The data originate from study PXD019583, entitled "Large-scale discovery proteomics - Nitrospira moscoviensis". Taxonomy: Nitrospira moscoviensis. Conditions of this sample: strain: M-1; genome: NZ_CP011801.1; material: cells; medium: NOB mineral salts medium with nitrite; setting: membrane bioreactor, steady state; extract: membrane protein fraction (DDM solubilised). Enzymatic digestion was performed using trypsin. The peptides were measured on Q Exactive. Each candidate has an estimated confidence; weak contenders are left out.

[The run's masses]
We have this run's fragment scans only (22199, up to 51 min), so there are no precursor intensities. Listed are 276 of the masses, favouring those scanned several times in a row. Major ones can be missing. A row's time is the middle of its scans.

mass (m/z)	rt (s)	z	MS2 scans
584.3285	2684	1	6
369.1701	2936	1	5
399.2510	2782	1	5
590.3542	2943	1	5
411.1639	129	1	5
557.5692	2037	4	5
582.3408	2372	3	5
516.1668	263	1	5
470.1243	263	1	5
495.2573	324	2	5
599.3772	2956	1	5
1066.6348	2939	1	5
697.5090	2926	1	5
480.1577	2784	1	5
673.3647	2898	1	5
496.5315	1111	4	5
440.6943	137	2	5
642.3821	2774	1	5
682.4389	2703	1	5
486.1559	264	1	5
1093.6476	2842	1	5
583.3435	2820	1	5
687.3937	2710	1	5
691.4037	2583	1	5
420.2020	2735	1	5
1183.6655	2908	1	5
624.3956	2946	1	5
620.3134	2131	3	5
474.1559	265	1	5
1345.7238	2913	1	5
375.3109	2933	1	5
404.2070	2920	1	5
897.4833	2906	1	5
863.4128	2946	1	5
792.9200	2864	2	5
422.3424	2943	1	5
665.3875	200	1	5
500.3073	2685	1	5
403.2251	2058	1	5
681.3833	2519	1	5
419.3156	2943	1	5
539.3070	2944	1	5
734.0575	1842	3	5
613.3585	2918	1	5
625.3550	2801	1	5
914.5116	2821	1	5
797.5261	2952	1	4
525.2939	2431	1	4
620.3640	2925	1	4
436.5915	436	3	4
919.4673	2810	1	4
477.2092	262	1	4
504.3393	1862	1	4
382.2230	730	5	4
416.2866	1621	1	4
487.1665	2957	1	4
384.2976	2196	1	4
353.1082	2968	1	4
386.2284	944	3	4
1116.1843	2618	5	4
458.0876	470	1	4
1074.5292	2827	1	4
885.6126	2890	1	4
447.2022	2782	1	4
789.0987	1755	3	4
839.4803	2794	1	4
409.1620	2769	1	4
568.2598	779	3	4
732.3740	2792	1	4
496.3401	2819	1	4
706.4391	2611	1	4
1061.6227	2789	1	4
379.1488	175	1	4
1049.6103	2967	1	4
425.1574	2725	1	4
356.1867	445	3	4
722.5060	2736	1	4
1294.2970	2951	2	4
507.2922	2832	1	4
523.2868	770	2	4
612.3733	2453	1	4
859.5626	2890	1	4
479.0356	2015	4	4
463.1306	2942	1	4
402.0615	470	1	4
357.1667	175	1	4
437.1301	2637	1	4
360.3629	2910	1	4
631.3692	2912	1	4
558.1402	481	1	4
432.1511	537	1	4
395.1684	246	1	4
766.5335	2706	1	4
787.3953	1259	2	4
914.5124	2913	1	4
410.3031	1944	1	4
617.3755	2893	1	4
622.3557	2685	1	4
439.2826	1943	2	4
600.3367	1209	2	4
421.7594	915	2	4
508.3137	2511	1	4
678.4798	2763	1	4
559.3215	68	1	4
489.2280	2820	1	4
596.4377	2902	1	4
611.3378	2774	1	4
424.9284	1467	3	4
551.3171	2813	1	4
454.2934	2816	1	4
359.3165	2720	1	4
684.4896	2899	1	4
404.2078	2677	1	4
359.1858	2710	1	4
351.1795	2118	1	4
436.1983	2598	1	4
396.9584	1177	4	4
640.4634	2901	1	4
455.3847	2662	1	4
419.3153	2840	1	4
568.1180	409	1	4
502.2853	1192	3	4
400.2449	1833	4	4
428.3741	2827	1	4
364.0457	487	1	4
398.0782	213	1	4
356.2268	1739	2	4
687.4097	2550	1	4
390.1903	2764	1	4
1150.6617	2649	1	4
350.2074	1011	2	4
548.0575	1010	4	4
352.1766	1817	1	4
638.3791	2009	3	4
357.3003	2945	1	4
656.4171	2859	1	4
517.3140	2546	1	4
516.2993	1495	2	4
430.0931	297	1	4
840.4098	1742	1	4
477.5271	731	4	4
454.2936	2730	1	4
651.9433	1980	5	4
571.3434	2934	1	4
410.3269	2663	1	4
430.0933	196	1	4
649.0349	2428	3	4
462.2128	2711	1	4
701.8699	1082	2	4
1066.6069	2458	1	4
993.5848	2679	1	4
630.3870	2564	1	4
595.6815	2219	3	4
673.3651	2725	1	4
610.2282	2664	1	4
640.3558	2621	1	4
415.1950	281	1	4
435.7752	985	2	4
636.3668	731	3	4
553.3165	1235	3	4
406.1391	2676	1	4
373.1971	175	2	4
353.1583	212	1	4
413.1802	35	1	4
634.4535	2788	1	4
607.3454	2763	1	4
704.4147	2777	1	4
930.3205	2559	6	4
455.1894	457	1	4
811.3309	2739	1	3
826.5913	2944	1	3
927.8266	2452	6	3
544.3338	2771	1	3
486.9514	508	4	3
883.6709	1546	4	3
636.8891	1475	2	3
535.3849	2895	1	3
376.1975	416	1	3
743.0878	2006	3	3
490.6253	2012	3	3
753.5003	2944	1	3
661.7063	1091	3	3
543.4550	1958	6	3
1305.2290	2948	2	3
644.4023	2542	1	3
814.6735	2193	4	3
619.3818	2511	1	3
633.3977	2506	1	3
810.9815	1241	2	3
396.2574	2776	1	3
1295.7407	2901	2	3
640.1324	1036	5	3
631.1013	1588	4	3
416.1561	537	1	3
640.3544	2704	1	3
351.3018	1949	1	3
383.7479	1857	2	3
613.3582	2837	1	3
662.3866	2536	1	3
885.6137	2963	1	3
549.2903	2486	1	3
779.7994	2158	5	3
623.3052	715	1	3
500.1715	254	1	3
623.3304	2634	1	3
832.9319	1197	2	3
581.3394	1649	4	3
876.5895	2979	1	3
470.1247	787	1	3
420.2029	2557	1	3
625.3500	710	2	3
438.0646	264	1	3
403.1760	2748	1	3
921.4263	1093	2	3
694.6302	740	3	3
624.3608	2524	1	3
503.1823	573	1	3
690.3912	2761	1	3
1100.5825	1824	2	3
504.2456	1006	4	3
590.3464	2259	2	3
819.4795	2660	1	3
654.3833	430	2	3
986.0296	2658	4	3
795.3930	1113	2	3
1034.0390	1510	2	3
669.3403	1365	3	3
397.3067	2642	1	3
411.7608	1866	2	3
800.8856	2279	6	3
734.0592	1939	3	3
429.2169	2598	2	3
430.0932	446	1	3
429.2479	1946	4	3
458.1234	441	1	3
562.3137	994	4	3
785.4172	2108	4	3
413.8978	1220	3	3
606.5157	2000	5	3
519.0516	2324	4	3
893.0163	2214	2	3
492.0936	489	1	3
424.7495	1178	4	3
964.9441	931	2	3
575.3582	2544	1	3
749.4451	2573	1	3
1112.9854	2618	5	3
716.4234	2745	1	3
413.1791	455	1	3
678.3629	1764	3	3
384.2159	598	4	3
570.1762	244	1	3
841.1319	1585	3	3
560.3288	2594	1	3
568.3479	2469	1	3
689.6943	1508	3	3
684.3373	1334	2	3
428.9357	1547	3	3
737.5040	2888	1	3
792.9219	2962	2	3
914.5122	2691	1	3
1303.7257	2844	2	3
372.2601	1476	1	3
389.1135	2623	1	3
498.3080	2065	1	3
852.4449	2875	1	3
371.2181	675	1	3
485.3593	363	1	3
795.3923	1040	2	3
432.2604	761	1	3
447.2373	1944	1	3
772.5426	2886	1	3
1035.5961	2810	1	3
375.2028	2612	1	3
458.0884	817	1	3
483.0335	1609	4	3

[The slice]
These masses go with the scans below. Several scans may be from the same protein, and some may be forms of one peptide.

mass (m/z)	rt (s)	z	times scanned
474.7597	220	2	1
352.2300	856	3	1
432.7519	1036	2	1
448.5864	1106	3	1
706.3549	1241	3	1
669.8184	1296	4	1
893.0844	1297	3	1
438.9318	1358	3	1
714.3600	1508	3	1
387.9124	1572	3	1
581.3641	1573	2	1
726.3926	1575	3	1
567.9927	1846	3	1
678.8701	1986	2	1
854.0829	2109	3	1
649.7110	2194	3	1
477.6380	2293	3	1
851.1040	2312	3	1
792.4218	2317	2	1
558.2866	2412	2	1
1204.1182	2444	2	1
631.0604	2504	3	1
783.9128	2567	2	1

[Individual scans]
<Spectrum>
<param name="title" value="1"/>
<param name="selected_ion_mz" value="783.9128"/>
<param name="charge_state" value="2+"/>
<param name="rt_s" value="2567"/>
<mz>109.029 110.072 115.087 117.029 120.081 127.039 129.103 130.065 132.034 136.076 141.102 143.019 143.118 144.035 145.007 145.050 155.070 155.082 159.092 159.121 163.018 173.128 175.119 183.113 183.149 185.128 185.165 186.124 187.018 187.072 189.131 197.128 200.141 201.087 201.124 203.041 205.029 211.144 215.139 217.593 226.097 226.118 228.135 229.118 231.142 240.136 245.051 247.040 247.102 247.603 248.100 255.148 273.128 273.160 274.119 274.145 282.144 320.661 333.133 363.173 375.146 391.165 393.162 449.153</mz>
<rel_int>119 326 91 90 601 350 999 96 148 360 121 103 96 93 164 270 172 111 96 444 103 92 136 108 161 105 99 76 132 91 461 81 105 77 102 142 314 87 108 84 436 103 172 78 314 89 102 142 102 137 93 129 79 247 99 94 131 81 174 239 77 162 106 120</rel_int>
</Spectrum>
Marked peaks: none made
Sequences that fit: none found

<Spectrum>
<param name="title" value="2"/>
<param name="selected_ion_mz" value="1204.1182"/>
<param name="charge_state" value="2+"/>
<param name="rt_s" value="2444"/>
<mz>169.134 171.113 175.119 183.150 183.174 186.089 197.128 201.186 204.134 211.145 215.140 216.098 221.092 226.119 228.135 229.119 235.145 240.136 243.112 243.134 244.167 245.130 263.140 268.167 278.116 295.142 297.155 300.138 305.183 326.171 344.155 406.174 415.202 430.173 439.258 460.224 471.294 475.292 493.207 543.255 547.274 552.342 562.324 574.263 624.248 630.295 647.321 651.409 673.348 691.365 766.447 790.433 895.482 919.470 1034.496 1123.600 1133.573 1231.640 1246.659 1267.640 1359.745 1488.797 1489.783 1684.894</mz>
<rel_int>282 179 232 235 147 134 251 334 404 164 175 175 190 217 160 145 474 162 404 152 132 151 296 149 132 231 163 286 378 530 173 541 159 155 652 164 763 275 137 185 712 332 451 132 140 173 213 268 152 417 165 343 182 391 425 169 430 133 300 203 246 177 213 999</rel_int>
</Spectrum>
Marked peaks: {"y16": 1684.89, "int(PVEL)": 439.26, "int(YGGQ)": 406.17, "int(PVE)": 326.17, "a2": 235.15, "y6": 562.32, "y11": 1133.57, "y10": 1034.50, "y7": 691.37, "int(GGQ)": 243.11, "y2": 204.13, "y9": 919.47, "y3": 305.18, "y8": 790.43, "int(PVELI)": 552.34, "y12": 1246.66, "b2": 263.14, "y5": 475.29, "int(PVELIV)": 651.41, "y13": 1359.75, "y14": 1488.80, "int(SMPV)": 415.20, "y7-H2O": 673.35, "b2-H2O": 245.13, "int(YGG)": 278.12, "b6-H2O": 574.26}
Sequences that fit:
* VYGGQSMPVELIVDEVESGLTGK (fairly confident)
Protein: Pyruvate:ferredoxin oxidoreductase alpha subunit (forA, A0A0K2G835)

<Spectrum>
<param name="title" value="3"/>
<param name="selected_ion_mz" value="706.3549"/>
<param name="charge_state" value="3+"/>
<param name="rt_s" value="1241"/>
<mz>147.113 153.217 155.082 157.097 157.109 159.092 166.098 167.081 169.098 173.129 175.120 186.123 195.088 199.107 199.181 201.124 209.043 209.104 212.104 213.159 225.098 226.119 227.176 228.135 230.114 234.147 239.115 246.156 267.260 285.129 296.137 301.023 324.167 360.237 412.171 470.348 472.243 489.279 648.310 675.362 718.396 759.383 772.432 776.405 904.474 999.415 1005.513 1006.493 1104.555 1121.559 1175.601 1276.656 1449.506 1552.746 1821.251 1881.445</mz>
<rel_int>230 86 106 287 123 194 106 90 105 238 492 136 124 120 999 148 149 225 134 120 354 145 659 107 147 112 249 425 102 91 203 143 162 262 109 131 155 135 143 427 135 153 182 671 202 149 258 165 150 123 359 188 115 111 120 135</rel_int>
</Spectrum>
Marked peaks: {"a2": 199.18, "y6": 776.41, "b2": 227.18, "y5": 675.36, "y3": 360.24, "y8": 1005.51, "y1": 147.11, "int(SHA)": 296.14, "y7": 904.47, "imm W": 159.09, "int(VSH)": 324.17, "y6-NH3": 759.38, "y2-H2O": 186.12, "b7-H2O": 718.40, "y4": 489.28}
Sequences that fit:
* ILVSHADNFDTQTWERGK (fairly confident)
Protein: Aconitate hydratase A (acnA, A0A0K2G845)

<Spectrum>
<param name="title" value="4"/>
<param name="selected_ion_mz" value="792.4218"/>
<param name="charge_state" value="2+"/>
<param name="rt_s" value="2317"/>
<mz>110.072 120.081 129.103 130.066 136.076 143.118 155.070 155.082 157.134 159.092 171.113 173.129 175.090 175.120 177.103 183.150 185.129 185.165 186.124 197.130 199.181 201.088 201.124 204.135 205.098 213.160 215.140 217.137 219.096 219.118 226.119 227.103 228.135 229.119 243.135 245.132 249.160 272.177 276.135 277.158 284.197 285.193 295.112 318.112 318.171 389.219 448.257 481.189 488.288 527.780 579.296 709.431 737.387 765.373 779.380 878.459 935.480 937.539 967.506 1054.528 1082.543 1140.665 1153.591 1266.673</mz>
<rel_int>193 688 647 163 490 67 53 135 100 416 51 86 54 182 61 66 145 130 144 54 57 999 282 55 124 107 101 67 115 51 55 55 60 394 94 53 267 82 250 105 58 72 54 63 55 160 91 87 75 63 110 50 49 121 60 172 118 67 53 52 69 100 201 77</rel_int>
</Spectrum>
Marked peaks: {"y2-H2O": 201.09, "imm F": 120.08, "a2": 129.10, "imm Y": 136.08, "imm W": 159.09, "int(VE)": 229.12, "int(VE-CO)": 201.12, "int(GFA)": 276.14, "b10": 1153.59, "b7": 878.46, "int(IGFA)": 389.22, "int(AL)": 185.13, "int(GK)": 186.12, "int(LV-CO)": 185.17, "int(GF)": 205.10, "b6": 765.37, "b8": 935.48, "y2": 219.10, "b5": 579.30, "int(LV)": 213.16, "int(AL-CO)": 157.13, "b4": 448.26, "int(YMW)": 481.19, "b11": 1266.67, "b3": 285.19, "b9": 1082.54, "int(IG-CO)": 143.12, "int(GF-CO)": 177.10, "int(ALV)": 284.20, "y3": 318.17, "int(YM)": 295.11, "int(IG)": 171.11}
Sequences that fit:
* VGKYMWIGFALVEA (confident)
Protein: ATP synthase subunit c (atpE, A0A0K2GHY7)

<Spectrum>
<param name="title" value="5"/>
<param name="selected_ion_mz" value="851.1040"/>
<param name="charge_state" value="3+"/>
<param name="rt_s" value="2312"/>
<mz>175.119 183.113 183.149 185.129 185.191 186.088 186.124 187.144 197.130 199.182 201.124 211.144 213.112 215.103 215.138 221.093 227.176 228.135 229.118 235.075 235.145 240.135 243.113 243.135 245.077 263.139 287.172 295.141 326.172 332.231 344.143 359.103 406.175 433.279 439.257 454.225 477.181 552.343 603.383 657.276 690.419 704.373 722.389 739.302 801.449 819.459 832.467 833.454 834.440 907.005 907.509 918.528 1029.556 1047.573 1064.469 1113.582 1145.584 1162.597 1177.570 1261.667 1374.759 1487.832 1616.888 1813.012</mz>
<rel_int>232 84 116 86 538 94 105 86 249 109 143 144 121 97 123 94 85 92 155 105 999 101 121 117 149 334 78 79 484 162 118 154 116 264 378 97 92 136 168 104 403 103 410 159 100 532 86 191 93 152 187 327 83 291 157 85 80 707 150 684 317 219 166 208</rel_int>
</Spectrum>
Marked peaks: {"a2": 235.15, "y11": 1162.60, "y12": 1261.67, "y8": 819.46, "int(PVE)": 326.17, "y7": 690.42, "int(PVEL)": 439.26, "b2": 263.14, "y9": 918.53, "y13": 1374.76, "y10": 1047.57, "y4": 433.28, "int(PV)": 197.13, "y14": 1487.83, "y17": 1813.01, "y17^2 iso1": 907.51, "y6": 603.38, "y15": 1616.89, "y3": 332.23, "b7": 739.30, "b10": 1064.47, "int(VE)": 229.12, "y17^2": 907.01, "b11": 1177.57, "int(DE)": 245.08, "int(VE-CO)": 201.12, "int(PVELI)": 552.34, "int(LT)": 215.14, "int(EL)": 243.14, "int(YGGQ)": 406.18, "int(LI-CO)": 199.18, "int(SM(+15.99))": 235.08, "int(GK)": 186.12, "y8-H2O": 801.45, "int(VD)": 215.10, "int(GQ)": 186.09, "int(YG)": 221.09, "int(LT-CO)": 187.14, "int(LI)": 227.18, "y10-H2O": 1029.56, "y11-NH3": 1145.58, "int(TGK)": 287.17}
Sequences that fit:
* VYGGQSM(+15.99)PVELIVDEVESGLTGKK (confident)
Protein: Pyruvate:ferredoxin oxidoreductase alpha subunit (forA, A0A0K2G835)

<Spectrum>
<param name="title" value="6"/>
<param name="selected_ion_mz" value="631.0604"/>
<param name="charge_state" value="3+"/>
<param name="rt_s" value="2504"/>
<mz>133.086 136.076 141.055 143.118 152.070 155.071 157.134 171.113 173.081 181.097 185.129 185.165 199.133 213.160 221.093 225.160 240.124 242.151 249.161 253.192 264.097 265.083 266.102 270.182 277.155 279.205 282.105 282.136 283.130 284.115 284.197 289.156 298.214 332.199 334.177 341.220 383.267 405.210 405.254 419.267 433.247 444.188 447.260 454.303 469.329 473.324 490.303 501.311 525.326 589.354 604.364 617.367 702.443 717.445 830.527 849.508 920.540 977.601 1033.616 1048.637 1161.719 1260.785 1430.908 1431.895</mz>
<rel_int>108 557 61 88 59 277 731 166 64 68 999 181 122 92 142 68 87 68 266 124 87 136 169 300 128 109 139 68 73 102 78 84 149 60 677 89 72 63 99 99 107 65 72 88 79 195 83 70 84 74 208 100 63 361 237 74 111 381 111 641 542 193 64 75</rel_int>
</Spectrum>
Marked peaks: {"b2": 185.13, "a2": 157.13, "int(LYG)": 334.18, "y9": 1048.64, "imm Y": 136.08, "y10": 1161.72, "y8": 977.60, "y6": 717.45, "int(GLV)": 270.18, "int(LY-CO)": 249.16, "y7": 830.53, "y5": 604.36, "y4": 473.32, "y11": 1260.79, "int(LV-CO)": 185.17, "int(GL)": 171.11, "b3": 298.21, "int(YG)": 221.09, "int(LY)": 277.16, "int(YGLV)": 433.25, "int(LV)": 213.16, "int(GL-CO)": 143.12, "int(VIA)": 284.20, "int(LYGL)": 447.26, "int(GLVI)": 383.27, "y13": 1430.91, "int(IAF)": 332.20}
Sequences that fit:
* IALYGLVIAFIIMGLRK (confident)
Protein: ATP synthase subunit c (atpE, A0A0K2GHY7)

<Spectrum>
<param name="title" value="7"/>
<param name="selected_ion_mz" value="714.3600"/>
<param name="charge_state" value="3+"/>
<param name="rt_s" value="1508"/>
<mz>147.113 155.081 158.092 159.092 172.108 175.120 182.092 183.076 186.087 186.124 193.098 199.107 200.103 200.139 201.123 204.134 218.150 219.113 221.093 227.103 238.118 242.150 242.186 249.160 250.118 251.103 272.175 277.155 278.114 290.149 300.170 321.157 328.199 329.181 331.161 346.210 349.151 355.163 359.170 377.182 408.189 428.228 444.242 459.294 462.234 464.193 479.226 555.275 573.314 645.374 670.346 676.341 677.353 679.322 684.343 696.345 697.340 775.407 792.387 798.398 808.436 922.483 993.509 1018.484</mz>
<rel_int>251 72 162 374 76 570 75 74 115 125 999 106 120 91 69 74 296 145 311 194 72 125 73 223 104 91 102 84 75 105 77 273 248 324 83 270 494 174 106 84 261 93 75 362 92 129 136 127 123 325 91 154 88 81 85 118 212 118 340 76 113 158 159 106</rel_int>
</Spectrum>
Marked peaks: {"a2": 193.10, "b3": 349.15, "imm W": 159.09, "y4": 459.29, "b7": 792.39, "y5": 645.37, "y3-NH3": 329.18, "b2": 221.09, "y2": 218.15, "a3": 321.16, "y3": 346.21, "y1": 147.11, "y3-H2O": 328.20, "int(PE)": 227.10, "int(PEQ)": 355.16, "int(AN-CO)": 158.09, "y8": 993.51, "y7": 922.48, "int(NYW)": 464.19, "int(QL)": 242.15, "int(QA)": 200.10, "int(AN)": 186.09, "y6": 808.44, "b9": 1018.48, "int(PE-CO)": 199.11, "int(NY-CO)": 250.12, "int(WI-CO)": 272.18, "int(WIQ)": 428.23, "b4": 462.23, "y2-H2O": 200.14, "b6": 677.35, "int(KSD)": 331.16, "int(WI)": 300.17, "int(QA-CO)": 172.11, "int(LKSD)": 444.24, "int(NY)": 278.11, "int(LK)": 242.19, "y2-NH3": 201.12}
Sequences that fit:
* GYQLKSDPEQANYWIQAK as its M+2 isotope (confident)
Protein: Putative Lipoprotein, TraT related (NITMOv2_4832, A0A0K2GJR9)

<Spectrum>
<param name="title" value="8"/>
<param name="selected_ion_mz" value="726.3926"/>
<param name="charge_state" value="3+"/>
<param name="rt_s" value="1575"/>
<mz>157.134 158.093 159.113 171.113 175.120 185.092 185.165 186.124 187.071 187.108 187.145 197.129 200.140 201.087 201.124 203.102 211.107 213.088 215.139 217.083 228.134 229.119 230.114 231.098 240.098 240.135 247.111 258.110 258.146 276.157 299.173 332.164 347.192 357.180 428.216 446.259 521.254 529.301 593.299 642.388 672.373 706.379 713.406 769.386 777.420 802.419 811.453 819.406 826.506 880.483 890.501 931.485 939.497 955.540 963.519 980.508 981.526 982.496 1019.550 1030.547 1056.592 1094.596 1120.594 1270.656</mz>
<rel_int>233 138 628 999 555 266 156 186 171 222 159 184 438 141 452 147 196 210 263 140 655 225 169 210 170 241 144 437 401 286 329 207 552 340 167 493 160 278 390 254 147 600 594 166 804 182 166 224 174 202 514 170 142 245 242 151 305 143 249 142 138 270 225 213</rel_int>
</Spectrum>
Marked peaks: none made
Sequences that fit: no peptide assigned

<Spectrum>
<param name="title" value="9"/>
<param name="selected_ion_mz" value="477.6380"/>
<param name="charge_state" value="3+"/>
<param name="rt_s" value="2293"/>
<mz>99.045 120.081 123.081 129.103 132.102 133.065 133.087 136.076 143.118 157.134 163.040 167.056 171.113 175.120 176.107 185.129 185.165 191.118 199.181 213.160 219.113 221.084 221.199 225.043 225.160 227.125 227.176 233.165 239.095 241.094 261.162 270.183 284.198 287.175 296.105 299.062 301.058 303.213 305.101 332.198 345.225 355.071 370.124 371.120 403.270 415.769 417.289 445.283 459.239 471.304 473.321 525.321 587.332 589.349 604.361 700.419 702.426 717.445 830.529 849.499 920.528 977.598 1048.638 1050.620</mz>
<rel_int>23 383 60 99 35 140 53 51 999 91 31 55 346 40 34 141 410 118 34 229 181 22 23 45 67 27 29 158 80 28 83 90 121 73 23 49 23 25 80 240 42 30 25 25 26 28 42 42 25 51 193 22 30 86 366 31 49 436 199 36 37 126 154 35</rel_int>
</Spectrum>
Relative to scan 6, the neutral mass is about 460.27 Da lighter. Recurring here: that scan's y4, y5, y6, y7, y8 and y9.
Marked peaks: {"a2": 143.12, "y6": 717.45, "int(LV-CO)": 185.17, "imm F": 120.08, "y5": 604.36, "b2": 171.11, "int(IAF)": 332.20, "int(LV)": 213.16, "y7": 830.53, "y4": 473.32, "int(AF)": 219.11, "int(FI-CO)": 233.17, "y9": 1048.64, "int(IA)": 185.13, "y8": 977.60, "int(VIA)": 284.20, "int(AF-CO)": 191.12, "y1-H2O": 129.10, "int(IA-CO)": 157.13, "b3": 270.18, "int(FI)": 261.16, "int(IAFI)": 445.28, "int(II-CO)": 199.18, "y6-NH3": 700.42, "y5-NH3": 587.33, "int(II)": 227.18, "y7^2": 415.77, "y2": 303.21}
Sequences that fit:
* GLVIAFIIMGLRK (confident)
Protein: ATP synthase subunit c (atpE, A0A0K2GHY7)

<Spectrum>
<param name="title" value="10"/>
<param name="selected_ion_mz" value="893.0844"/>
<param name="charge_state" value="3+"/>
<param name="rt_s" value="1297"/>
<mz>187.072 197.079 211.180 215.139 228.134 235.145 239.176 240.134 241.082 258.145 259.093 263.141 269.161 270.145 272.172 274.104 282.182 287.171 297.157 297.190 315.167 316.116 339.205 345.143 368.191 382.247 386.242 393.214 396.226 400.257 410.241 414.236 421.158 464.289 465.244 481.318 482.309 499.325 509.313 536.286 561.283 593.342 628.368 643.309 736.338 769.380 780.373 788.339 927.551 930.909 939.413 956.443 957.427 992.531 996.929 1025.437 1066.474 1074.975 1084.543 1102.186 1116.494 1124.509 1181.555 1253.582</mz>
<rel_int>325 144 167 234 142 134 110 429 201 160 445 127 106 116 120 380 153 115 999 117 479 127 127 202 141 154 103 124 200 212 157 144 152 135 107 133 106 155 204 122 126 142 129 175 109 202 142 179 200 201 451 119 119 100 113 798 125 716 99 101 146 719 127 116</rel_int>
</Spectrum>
Marked peaks: {"b4-H2O": 297.16, "y19^2": 1025.44, "y21^2": 1124.51, "y20^2": 1074.98, "b4": 315.17, "y17^2": 939.41, "int(IGS-H2O)": 240.13, "int(EGS)": 274.10, "int(GE)": 187.07, "b6-H2O": 509.31, "y7": 769.38, "y17-NH3^2": 930.91, "y12^2": 643.31, "int(IGS)": 258.15, "b5-H2O": 410.24, "b3": 228.13, "y5": 561.28, "y2": 272.17, "a4": 287.17, "y18^2": 996.93, "y14^2": 736.34}
Sequences that fit:
* GIGSIVVGDENYGEGSSREHAAMSPR as its M+2 isotope (fairly confident)
Protein: Aconitate hydratase A (acnA, A0A0K2G845)

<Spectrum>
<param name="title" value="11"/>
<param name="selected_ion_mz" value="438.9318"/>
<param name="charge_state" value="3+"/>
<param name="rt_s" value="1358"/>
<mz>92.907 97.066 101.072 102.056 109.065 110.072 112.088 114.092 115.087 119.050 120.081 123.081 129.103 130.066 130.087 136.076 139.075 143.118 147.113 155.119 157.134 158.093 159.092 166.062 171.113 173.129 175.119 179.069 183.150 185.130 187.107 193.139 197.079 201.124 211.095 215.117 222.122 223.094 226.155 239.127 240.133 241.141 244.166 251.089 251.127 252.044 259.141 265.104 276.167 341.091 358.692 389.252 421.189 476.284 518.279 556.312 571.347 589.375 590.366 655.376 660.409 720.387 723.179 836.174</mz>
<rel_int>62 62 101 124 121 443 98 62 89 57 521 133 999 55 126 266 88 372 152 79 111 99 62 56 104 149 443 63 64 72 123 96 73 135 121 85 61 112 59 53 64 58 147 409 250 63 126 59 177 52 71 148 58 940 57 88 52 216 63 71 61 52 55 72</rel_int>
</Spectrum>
Marked peaks: {"y4": 476.28, "y1": 175.12, "a2": 143.12, "y5": 589.38, "y2": 276.17, "y3": 389.25, "y2-NH3": 259.14, "b2": 171.11, "imm Q": 101.07, "y1-NH3": 158.09, "imm R-NH3": 112.09, "b6": 655.38, "y6": 660.41}
Sequences that fit:
* GIKIDQALSLTR (confident)
Protein: Uncharacterized protein (NITMOv2_3773, A0A0K2GH35)

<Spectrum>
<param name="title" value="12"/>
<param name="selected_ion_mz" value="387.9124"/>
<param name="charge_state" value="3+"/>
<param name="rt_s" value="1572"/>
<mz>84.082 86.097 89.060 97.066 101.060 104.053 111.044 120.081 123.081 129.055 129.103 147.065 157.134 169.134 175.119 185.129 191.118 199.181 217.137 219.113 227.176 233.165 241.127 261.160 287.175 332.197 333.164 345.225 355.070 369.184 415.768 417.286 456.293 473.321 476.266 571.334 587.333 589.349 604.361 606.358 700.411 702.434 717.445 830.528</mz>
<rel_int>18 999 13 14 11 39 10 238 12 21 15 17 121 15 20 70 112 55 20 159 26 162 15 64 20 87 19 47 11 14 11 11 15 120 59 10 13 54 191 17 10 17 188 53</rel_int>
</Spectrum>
Compared with scan 9, the neutral mass is about 269.18 Da lighter. Recurring here: scan 9's y4, y5, y6, y7 and y7^2.
Marked peaks: {"imm L/I": 86.10, "imm F": 120.08, "y5": 604.36, "y6": 717.45, "int(FI-CO)": 233.17, "int(AF)": 219.11, "a2": 157.13, "y4": 473.32, "int(AF-CO)": 191.12, "b3": 332.20, "b2": 185.13, "int(FI)": 261.16, "int(II-CO)": 199.18, "y7": 830.53, "imm M": 104.05, "int(II)": 227.18, "imm K-NH3": 84.08, "y1-H2O": 129.10, "y4-NH3": 456.29, "y5-NH3": 587.33, "y7^2": 415.77}
Sequences that fit:
* IAFIIMGLRK (confident)
Protein: ATP synthase subunit c (atpE, A0A0K2GHY7)

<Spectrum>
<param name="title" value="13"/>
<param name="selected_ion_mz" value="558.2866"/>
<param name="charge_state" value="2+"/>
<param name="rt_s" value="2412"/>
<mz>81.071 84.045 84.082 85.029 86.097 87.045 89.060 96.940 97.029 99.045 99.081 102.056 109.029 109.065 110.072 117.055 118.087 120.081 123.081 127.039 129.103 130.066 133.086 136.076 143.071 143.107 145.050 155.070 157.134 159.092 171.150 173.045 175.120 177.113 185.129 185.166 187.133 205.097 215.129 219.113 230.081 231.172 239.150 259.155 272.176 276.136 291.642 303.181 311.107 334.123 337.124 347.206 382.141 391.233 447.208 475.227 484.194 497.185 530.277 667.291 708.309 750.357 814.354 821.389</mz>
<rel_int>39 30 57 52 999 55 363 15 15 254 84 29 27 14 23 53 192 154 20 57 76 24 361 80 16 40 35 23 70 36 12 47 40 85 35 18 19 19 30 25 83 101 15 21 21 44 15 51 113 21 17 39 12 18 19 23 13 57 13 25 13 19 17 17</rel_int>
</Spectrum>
Marked peaks: {"imm L/I": 86.10, "y1": 118.09, "imm F": 120.08, "b2": 311.11, "y2": 231.17, "imm Y": 136.08, "int(AL-CO)": 157.13, "b3": 497.19, "int(GFA)": 276.14, "imm W": 159.09, "int(AL)": 185.13, "b5": 667.29, "int(FA)": 219.11, "int(M(+15.99)W)": 334.12, "int(M(+15.99)WI)": 447.21, "int(GF)": 205.10, "b6": 814.35}
Sequences that fit:
* YM(+15.99)WIGFALV (leaning)
Protein: ATP synthase subunit c (atpE, A0A0K2GHY7), if the peptide is right

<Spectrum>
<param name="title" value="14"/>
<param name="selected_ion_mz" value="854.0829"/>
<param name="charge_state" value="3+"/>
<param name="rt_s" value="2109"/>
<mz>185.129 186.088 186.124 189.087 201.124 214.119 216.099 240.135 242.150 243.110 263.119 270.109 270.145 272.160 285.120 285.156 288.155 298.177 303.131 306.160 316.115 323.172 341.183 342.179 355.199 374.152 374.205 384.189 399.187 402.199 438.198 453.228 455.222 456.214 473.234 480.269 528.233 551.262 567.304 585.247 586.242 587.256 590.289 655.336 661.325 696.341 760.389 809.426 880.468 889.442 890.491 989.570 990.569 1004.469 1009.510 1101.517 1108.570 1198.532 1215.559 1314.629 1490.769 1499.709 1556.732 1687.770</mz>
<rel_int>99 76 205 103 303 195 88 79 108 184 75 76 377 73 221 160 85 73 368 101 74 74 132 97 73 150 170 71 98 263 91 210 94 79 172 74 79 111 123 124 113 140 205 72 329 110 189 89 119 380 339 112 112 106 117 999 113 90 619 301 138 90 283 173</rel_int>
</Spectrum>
Marked peaks: {"y9": 1101.52, "y10": 1215.56, "y7": 889.44, "int(LSS-H2O)": 270.15, "b3": 303.13, "y5": 661.33, "int(LS)": 201.12, "y11": 1314.63, "y14": 1556.73, "b4": 402.20, "b3-H2O": 285.12, "y3": 453.23, "y4": 590.29, "int(NV-CO)": 186.12, "int(NV)": 214.12, "b8": 760.39, "int(GGQ)": 243.11, "y15": 1687.77, "b5": 473.23, "a4": 374.21, "int(NVA)": 285.16, "int(MGGQ)": 374.15, "y9^2": 551.26, "y8": 1004.47, "b2": 189.09, "y2": 306.16, "int(AL)": 185.13, "int(QVN)": 342.18, "b5-H2O": 455.22, "y13": 1499.71, "y10-NH3": 1198.53, "int(TN)": 216.10, "int(LSS)": 288.16, "b5-NH3": 456.21, "int(GQ)": 186.09, "int(ALS)": 272.16, "b7-H2O": 655.34, "b4-H2O": 384.19}
Sequences that fit:
* STNVALSSIMGGQVNPDEVAHFMR (confident)
Protein: Pyruvate:ferredoxin oxidoreductase alpha subunit (forA, A0A0K2G835)

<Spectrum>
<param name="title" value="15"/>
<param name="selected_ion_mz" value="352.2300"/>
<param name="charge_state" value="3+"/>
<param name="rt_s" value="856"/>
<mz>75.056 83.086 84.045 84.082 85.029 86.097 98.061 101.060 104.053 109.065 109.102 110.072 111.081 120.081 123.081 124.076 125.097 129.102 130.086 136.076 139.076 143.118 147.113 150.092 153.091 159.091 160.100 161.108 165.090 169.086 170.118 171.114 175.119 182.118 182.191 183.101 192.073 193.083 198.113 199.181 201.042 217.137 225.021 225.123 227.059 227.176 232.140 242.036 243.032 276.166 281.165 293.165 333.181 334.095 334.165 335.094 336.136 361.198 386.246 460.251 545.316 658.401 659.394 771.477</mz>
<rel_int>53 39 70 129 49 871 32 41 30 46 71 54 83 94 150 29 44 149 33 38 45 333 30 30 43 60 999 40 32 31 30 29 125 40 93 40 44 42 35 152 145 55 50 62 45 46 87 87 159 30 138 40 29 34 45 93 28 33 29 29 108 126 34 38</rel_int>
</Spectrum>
Marked peaks: {"imm L/I": 86.10, "a2": 143.12, "imm K-NH3": 84.08, "y5": 658.40, "y1": 175.12, "y4": 545.32, "imm Q-NH3": 84.05, "y6^2": 386.25, "b2": 171.11}
Sequences that fit:
* GIILLNQKR (confident)
Protein: Uncharacterized protein (NITMOv2_3773, A0A0K2GH35)

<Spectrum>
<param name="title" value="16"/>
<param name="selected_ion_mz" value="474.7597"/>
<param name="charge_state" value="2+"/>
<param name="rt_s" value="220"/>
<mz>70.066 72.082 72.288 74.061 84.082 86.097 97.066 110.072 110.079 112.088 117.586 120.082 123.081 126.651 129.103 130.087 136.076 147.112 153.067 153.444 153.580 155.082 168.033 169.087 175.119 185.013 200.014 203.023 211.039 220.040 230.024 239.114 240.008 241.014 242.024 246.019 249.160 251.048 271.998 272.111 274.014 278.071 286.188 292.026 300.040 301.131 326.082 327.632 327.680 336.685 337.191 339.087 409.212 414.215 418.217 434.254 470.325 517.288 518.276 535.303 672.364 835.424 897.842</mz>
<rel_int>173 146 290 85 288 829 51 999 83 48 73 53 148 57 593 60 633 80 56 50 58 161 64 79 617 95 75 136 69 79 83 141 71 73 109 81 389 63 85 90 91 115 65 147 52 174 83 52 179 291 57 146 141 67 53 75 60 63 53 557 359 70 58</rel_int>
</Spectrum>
Marked peaks: {"imm H": 110.07, "imm L/I": 86.10, "imm Y": 136.08, "y1": 175.12, "y4": 535.30, "a2": 249.16, "y5": 672.36, "y5^2": 336.69, "imm K-NH3": 84.08, "y5-H2O^2": 327.68, "int(YH)": 301.13, "int(HT)": 239.11, "y6-H2O^2": 409.21, "imm T": 74.06, "y3": 434.25, "y6": 835.42, "b3": 414.22, "y2-NH3": 286.19, "y4-H2O": 517.29, "y6^2": 418.22, "y4-NH3": 518.28, "imm R-NH3": 112.09}
Sequences that fit:
* IYHTMKR (confident)
Protein: Aconitate hydratase A (acnA, A0A0K2G845)

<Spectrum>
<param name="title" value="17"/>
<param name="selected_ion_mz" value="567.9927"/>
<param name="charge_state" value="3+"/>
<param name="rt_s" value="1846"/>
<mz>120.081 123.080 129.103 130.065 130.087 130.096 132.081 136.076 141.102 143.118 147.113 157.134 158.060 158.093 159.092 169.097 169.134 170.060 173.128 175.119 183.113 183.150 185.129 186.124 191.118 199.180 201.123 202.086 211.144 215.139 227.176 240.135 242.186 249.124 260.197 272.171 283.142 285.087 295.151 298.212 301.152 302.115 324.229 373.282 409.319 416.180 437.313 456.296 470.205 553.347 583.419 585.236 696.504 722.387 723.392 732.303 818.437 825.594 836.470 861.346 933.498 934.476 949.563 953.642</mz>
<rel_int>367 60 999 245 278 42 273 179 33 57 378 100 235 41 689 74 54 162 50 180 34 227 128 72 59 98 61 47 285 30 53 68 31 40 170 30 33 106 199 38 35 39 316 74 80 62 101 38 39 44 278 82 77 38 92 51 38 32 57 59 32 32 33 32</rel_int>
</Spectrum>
Marked peaks: {"y1-H2O": 129.10, "imm W": 159.09, "y1": 147.11, "imm F": 120.08, "int(LPL)": 324.23, "y1-NH3": 130.09, "y5": 583.42, "y2": 260.20, "int(LPLL)": 437.31, "b5-NH3": 585.24, "y6": 696.50, "y3": 373.28, "int(DGKD)": 416.18, "b7-NH3": 861.35, "b6-NH3": 732.30, "b2": 302.12, "b4-NH3": 470.21, "int(DGK)": 301.15, "y8": 953.64, "y2-H2O": 242.19}
Sequences that fit:
* WDGKDFEKLPLLIK (confident)
Protein: Aconitate hydratase A (acnA, A0A0K2G845)

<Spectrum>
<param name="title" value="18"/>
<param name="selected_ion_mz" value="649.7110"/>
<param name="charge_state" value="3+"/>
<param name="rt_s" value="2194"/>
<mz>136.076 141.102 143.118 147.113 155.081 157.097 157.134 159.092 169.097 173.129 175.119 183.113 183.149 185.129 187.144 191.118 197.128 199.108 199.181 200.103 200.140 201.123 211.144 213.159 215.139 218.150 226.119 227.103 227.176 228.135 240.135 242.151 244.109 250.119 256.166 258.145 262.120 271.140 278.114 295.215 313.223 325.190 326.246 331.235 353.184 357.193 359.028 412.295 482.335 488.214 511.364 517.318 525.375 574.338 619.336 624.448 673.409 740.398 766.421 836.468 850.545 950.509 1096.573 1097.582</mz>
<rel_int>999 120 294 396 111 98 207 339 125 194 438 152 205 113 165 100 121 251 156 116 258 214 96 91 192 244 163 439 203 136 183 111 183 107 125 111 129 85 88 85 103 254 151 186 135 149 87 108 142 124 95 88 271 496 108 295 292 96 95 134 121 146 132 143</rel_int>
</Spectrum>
Marked peaks: {"imm Y": 136.08, "y5": 574.34, "int(PE)": 227.10, "y1": 147.11, "imm W": 159.09, "b6": 624.45, "y6": 673.41, "b5": 525.38, "b2": 200.14, "int(PE-CO)": 199.11, "y2": 218.15, "y2-NH3": 201.12, "int(LA-CO)": 157.13, "int(LI)": 227.18, "y3": 331.24, "int(GW)": 244.11, "int(LI-CO)": 199.18, "b2-NH3": 183.11, "int(LIV)": 326.25, "int(GWL)": 357.19, "y8": 950.51, "y9": 1097.58, "y7": 836.47, "int(FN)": 262.12, "int(PEFN)": 488.21, "b8": 850.55, "int(VP)": 197.13, "int(LA)": 185.13, "int(NY-CO)": 250.12, "b3": 313.22, "int(VG)": 157.10, "int(IV)": 213.16, "y4": 517.32, "int(NY)": 278.11, "b3-H2O": 295.22}
Sequences that fit:
* AKLIVVPEFNYVGWLAK (confident)
Protein: Pyruvate:ferredoxin oxidoreductase alpha subunit (forA, A0A0K2G835)

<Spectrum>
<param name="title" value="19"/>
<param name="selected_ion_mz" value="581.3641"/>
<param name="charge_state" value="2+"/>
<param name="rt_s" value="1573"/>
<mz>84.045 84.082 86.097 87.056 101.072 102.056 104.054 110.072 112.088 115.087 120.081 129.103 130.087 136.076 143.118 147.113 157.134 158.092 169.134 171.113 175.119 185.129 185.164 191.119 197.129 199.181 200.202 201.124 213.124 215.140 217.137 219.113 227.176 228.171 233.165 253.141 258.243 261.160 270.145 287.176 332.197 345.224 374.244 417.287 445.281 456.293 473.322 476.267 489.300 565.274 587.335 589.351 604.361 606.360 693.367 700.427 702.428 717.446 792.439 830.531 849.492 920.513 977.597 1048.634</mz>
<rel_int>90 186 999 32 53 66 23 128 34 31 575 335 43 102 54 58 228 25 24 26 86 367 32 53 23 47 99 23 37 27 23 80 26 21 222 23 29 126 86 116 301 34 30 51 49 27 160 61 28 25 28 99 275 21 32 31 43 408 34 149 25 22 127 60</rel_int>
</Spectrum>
Same neutral mass as scan 12, at another charge and at about the same time. Recurring here: that scan's b2, b3, y4, y5, y6 and y7.
Marked peaks: {"imm L/I": 86.10, "imm F": 120.08, "y6": 717.45, "b2": 185.13, "y1-H2O": 129.10, "b3": 332.20, "y5": 604.36, "a2": 157.13, "int(FI-CO)": 233.17, "imm K-NH3": 84.08, "y4": 473.32, "y7": 830.53, "y8": 977.60, "int(FI)": 261.16, "int(AF)": 219.11, "y9": 1048.63, "y1": 147.11, "int(GL-CO)": 143.12, "int(AF-CO)": 191.12, "a4": 417.29, "b4": 445.28, "int(II-CO)": 199.18, "y1-NH3": 130.09, "imm R-NH3": 112.09, "int(FII)": 374.24, "y5-NH3": 587.34, "y8^2": 489.30, "y4-NH3": 456.29, "int(II)": 227.18, "int(GL)": 171.11, "imm M": 104.05}
Sequences that fit:
* IAFIIMGLRK (confident)
Protein: ATP synthase subunit c (atpE, A0A0K2GHY7)

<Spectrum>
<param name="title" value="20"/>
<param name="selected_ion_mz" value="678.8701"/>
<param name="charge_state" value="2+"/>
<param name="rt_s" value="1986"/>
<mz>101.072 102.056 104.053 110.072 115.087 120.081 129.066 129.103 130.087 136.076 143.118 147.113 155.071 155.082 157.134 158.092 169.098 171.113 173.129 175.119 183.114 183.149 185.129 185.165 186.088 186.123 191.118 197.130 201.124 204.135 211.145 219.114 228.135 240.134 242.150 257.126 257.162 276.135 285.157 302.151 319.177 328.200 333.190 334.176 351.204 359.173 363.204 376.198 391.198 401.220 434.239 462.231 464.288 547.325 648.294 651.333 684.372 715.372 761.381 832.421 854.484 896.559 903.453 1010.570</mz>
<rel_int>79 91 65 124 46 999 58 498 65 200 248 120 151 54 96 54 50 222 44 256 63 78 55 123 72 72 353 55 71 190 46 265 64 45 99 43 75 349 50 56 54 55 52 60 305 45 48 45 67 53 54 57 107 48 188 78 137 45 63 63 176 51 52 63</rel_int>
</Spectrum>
Marked peaks: {"imm F": 120.08, "y1-H2O": 129.10, "a2": 191.12, "b3": 276.14, "y3": 351.20, "b2": 219.11, "int(GI-CO)": 143.12, "int(GI)": 171.11, "imm Y": 136.08, "y2": 204.14, "y8": 854.48, "y6": 684.37, "y1": 147.11, "y4": 464.29, "int(AG-CO)": 101.07, "y2-H2O": 186.12, "int(GAG)": 186.09, "int(GIGY)": 391.20, "y1-NH3": 130.09, "int(AGV)": 228.14, "y10": 1010.57, "y3-NH3": 334.18, "int(AG)": 129.07, "y3-H2O": 333.19, "int(GAGV)": 285.16, "int(AGAG)": 257.13}
Sequences that fit:
* FAGAGVGIGYIFGK (confident)
Protein: ATP synthase subunit c (atpE, A0A0K2GHY7)

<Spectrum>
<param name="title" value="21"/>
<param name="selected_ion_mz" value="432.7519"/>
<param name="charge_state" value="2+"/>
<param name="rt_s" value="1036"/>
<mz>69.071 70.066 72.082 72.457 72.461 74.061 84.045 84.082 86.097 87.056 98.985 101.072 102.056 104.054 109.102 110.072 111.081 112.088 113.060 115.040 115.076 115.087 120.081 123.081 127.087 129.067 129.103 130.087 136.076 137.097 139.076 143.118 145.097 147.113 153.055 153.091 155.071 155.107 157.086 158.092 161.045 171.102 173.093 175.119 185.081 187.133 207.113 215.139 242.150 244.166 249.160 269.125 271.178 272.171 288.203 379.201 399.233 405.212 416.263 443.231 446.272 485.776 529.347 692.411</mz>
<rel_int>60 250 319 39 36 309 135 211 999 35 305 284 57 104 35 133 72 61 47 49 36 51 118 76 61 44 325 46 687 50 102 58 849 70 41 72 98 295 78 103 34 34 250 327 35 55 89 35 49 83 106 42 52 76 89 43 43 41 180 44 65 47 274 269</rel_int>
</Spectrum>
Marked peaks: {"imm L/I": 86.10, "a2": 145.10, "imm Y": 136.08, "y1": 175.12, "a1": 74.06, "imm Q": 101.07, "y4": 529.35, "y5": 692.41, "b2": 173.09, "y3": 416.26, "imm Q-NH3": 84.05, "y1-NH3": 158.09, "y2": 288.20, "imm R-NH3": 112.09, "y2-NH3": 271.18, "int(LQ)": 242.15, "y3-NH3": 399.23, "int(YLQ)": 405.21}
Sequences that fit:
* TAYLQLR (confident)
Protein: Putative Lipoprotein, TraT related (NITMOv2_4832, A0A0K2GJR9)

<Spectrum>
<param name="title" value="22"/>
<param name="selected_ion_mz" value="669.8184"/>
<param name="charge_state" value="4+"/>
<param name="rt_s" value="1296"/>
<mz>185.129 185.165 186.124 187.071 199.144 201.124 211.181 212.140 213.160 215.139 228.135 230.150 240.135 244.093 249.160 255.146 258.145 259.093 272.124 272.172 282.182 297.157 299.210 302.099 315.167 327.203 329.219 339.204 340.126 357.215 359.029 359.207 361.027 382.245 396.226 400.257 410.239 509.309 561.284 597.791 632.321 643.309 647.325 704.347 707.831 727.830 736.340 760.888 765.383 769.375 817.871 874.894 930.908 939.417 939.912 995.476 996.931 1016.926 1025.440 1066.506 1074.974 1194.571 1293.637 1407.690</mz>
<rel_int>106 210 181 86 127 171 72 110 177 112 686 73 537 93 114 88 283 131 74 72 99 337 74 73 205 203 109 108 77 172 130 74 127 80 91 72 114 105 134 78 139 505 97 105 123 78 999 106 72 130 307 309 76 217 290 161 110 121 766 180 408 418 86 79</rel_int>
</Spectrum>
Marked peaks: {"y14^2": 736.34, "y19^2": 1025.44, "b3": 228.14, "int(IGS-H2O)": 240.14, "y12^2": 643.31, "y20^2": 1074.97, "b4-H2O": 297.16, "y16^2": 874.89, "y15^2": 817.87, "y17^2 iso1": 939.91, "int(IGS)": 258.15, "y17^2": 939.42, "int(IV-CO)": 185.17, "b4": 315.17, "int(IV)": 213.16, "int(GSIV)": 357.22, "int(SI)": 201.12, "y6": 632.32, "y5": 561.28, "y7": 769.38, "int(VV)": 199.14, "y13^2": 707.83, "y19-NH3^2": 1016.93, "b5-H2O": 410.24, "y18^2": 996.93, "b6-H2O": 509.31, "int(EN)": 244.09, "y2-NH3": 255.15, "int(GE)": 187.07, "y14-NH3^2": 727.83, "y17-NH3^2": 930.91, "int(VGD)": 272.12, "y3": 359.21, "int(GDE)": 302.10, "y2": 272.17}
Sequences that fit:
* GIGSIVVGDENYGEGSSREHAAMSPR as its M+1 isotope (confident)
Protein: Aconitate hydratase A (acnA, A0A0K2G845)

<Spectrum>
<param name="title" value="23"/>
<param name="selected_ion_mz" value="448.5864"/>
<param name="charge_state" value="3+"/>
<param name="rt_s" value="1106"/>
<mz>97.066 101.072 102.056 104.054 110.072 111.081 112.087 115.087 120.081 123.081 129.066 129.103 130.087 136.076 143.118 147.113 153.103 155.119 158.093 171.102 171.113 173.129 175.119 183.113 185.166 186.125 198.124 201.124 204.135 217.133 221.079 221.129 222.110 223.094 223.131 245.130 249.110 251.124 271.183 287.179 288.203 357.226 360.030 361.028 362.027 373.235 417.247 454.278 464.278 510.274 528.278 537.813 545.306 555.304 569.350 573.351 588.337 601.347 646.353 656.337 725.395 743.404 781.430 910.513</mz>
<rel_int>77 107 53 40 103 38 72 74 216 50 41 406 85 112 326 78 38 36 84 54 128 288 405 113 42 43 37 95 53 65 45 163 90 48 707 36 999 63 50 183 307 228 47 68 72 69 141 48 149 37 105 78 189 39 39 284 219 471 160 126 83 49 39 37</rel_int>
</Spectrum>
Marked peaks: {"b5": 601.35, "y1": 175.12, "y2": 288.20, "a2": 173.13, "a5": 573.35, "b3": 357.23, "imm F": 120.08, "y4": 545.31, "y5": 646.35, "y3": 417.25, "b2-H2O": 183.11, "imm Q": 101.07, "y4-NH3": 528.28, "b2": 201.12, "y1-NH3": 158.09, "y6-H2O": 725.40, "imm R-NH3": 112.09, "imm E": 102.06, "y6": 743.40, "b4": 454.28, "b7-H2O": 781.43}
Sequences that fit:
* SLRPFPTQELR (confident)
Protein: Pyruvate:ferredoxin oxidoreductase alpha subunit (forA, A0A0K2G835)

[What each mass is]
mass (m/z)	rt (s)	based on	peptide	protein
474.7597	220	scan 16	IYHTMKR	acnA
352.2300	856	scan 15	GIILLNQKR	Uncharacterized protein (A0A0K2GH35)
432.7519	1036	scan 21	TAYLQLR	Putative Lipoprotein, TraT related (A0A0K2GJR9)
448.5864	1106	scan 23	SLRPFPTQELR	forA
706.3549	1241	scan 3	ILVSHADNFDTQTWERGK	acnA
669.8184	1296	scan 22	GIGSIVVGDENYGEGSSREHAAMSPR as its M+1 isotope	acnA
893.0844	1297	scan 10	GIGSIVVGDENYGEGSSREHAAMSPR as its M+2 isotope	acnA
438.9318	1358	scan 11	GIKIDQALSLTR	Uncharacterized protein (A0A0K2GH35)
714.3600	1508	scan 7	GYQLKSDPEQANYWIQAK as its M+2 isotope	Putative Lipoprotein, TraT related (A0A0K2GJR9)
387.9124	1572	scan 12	IAFIIMGLRK	atpE
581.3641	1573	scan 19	IAFIIMGLRK	atpE
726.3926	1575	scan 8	unknown	-
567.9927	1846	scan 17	WDGKDFEKLPLLIK	acnA
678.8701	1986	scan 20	FAGAGVGIGYIFGK	atpE
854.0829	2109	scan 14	STNVALSSIMGGQVNPDEVAHFMR	forA
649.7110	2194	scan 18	AKLIVVPEFNYVGWLAK	forA
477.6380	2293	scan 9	GLVIAFIIMGLRK	atpE
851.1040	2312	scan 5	VYGGQSM(+15.99)PVELIVDEVESGLTGKK	forA
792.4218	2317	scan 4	VGKYMWIGFALVEA	atpE
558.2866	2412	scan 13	YM(+15.99)WIGFALV (uncertain)	atpE, if the peptide is right
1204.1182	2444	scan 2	VYGGQSMPVELIVDEVESGLTGK	forA
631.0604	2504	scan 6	IALYGLVIAFIIMGLRK	atpE
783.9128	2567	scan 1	unknown	-

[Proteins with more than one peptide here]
- Scans 2, 5, 14, 18 and 23: 5 peptides of Pyruvate:ferredoxin oxidoreductase alpha subunit (forA, A0A0K2G835). These scans cover residues 343-353, 359-375 and 395-442 of its 444 residues.
- Scans 3, 10, 16, 17 and 22: 4 peptides of Aconitate hydratase A (acnA, A0A0K2G845). These scans cover residues 34-51, 394-400, 545-558 and 626-651 of its 748 residues.
- Scans 4, 6, 9, 12, 19 and 20: 5 peptides of ATP synthase subunit c (atpE, A0A0K2GHY7). These scans cover residues 8-21 and 36-66 of its 66 residues. Scan 13 may belong here too.
- Scans 7 and 21: 2 peptides of Putative Lipoprotein, TraT related (NITMOv2_4832, A0A0K2GJR9). These scans cover residues 38-44 and 65-82 of its 225 residues.
- Scans 11 and 15: 2 peptides of Uncharacterized protein (NITMOv2_3773, A0A0K2GH35). These scans cover residues 151-159 and 465-476 of its 592 residues.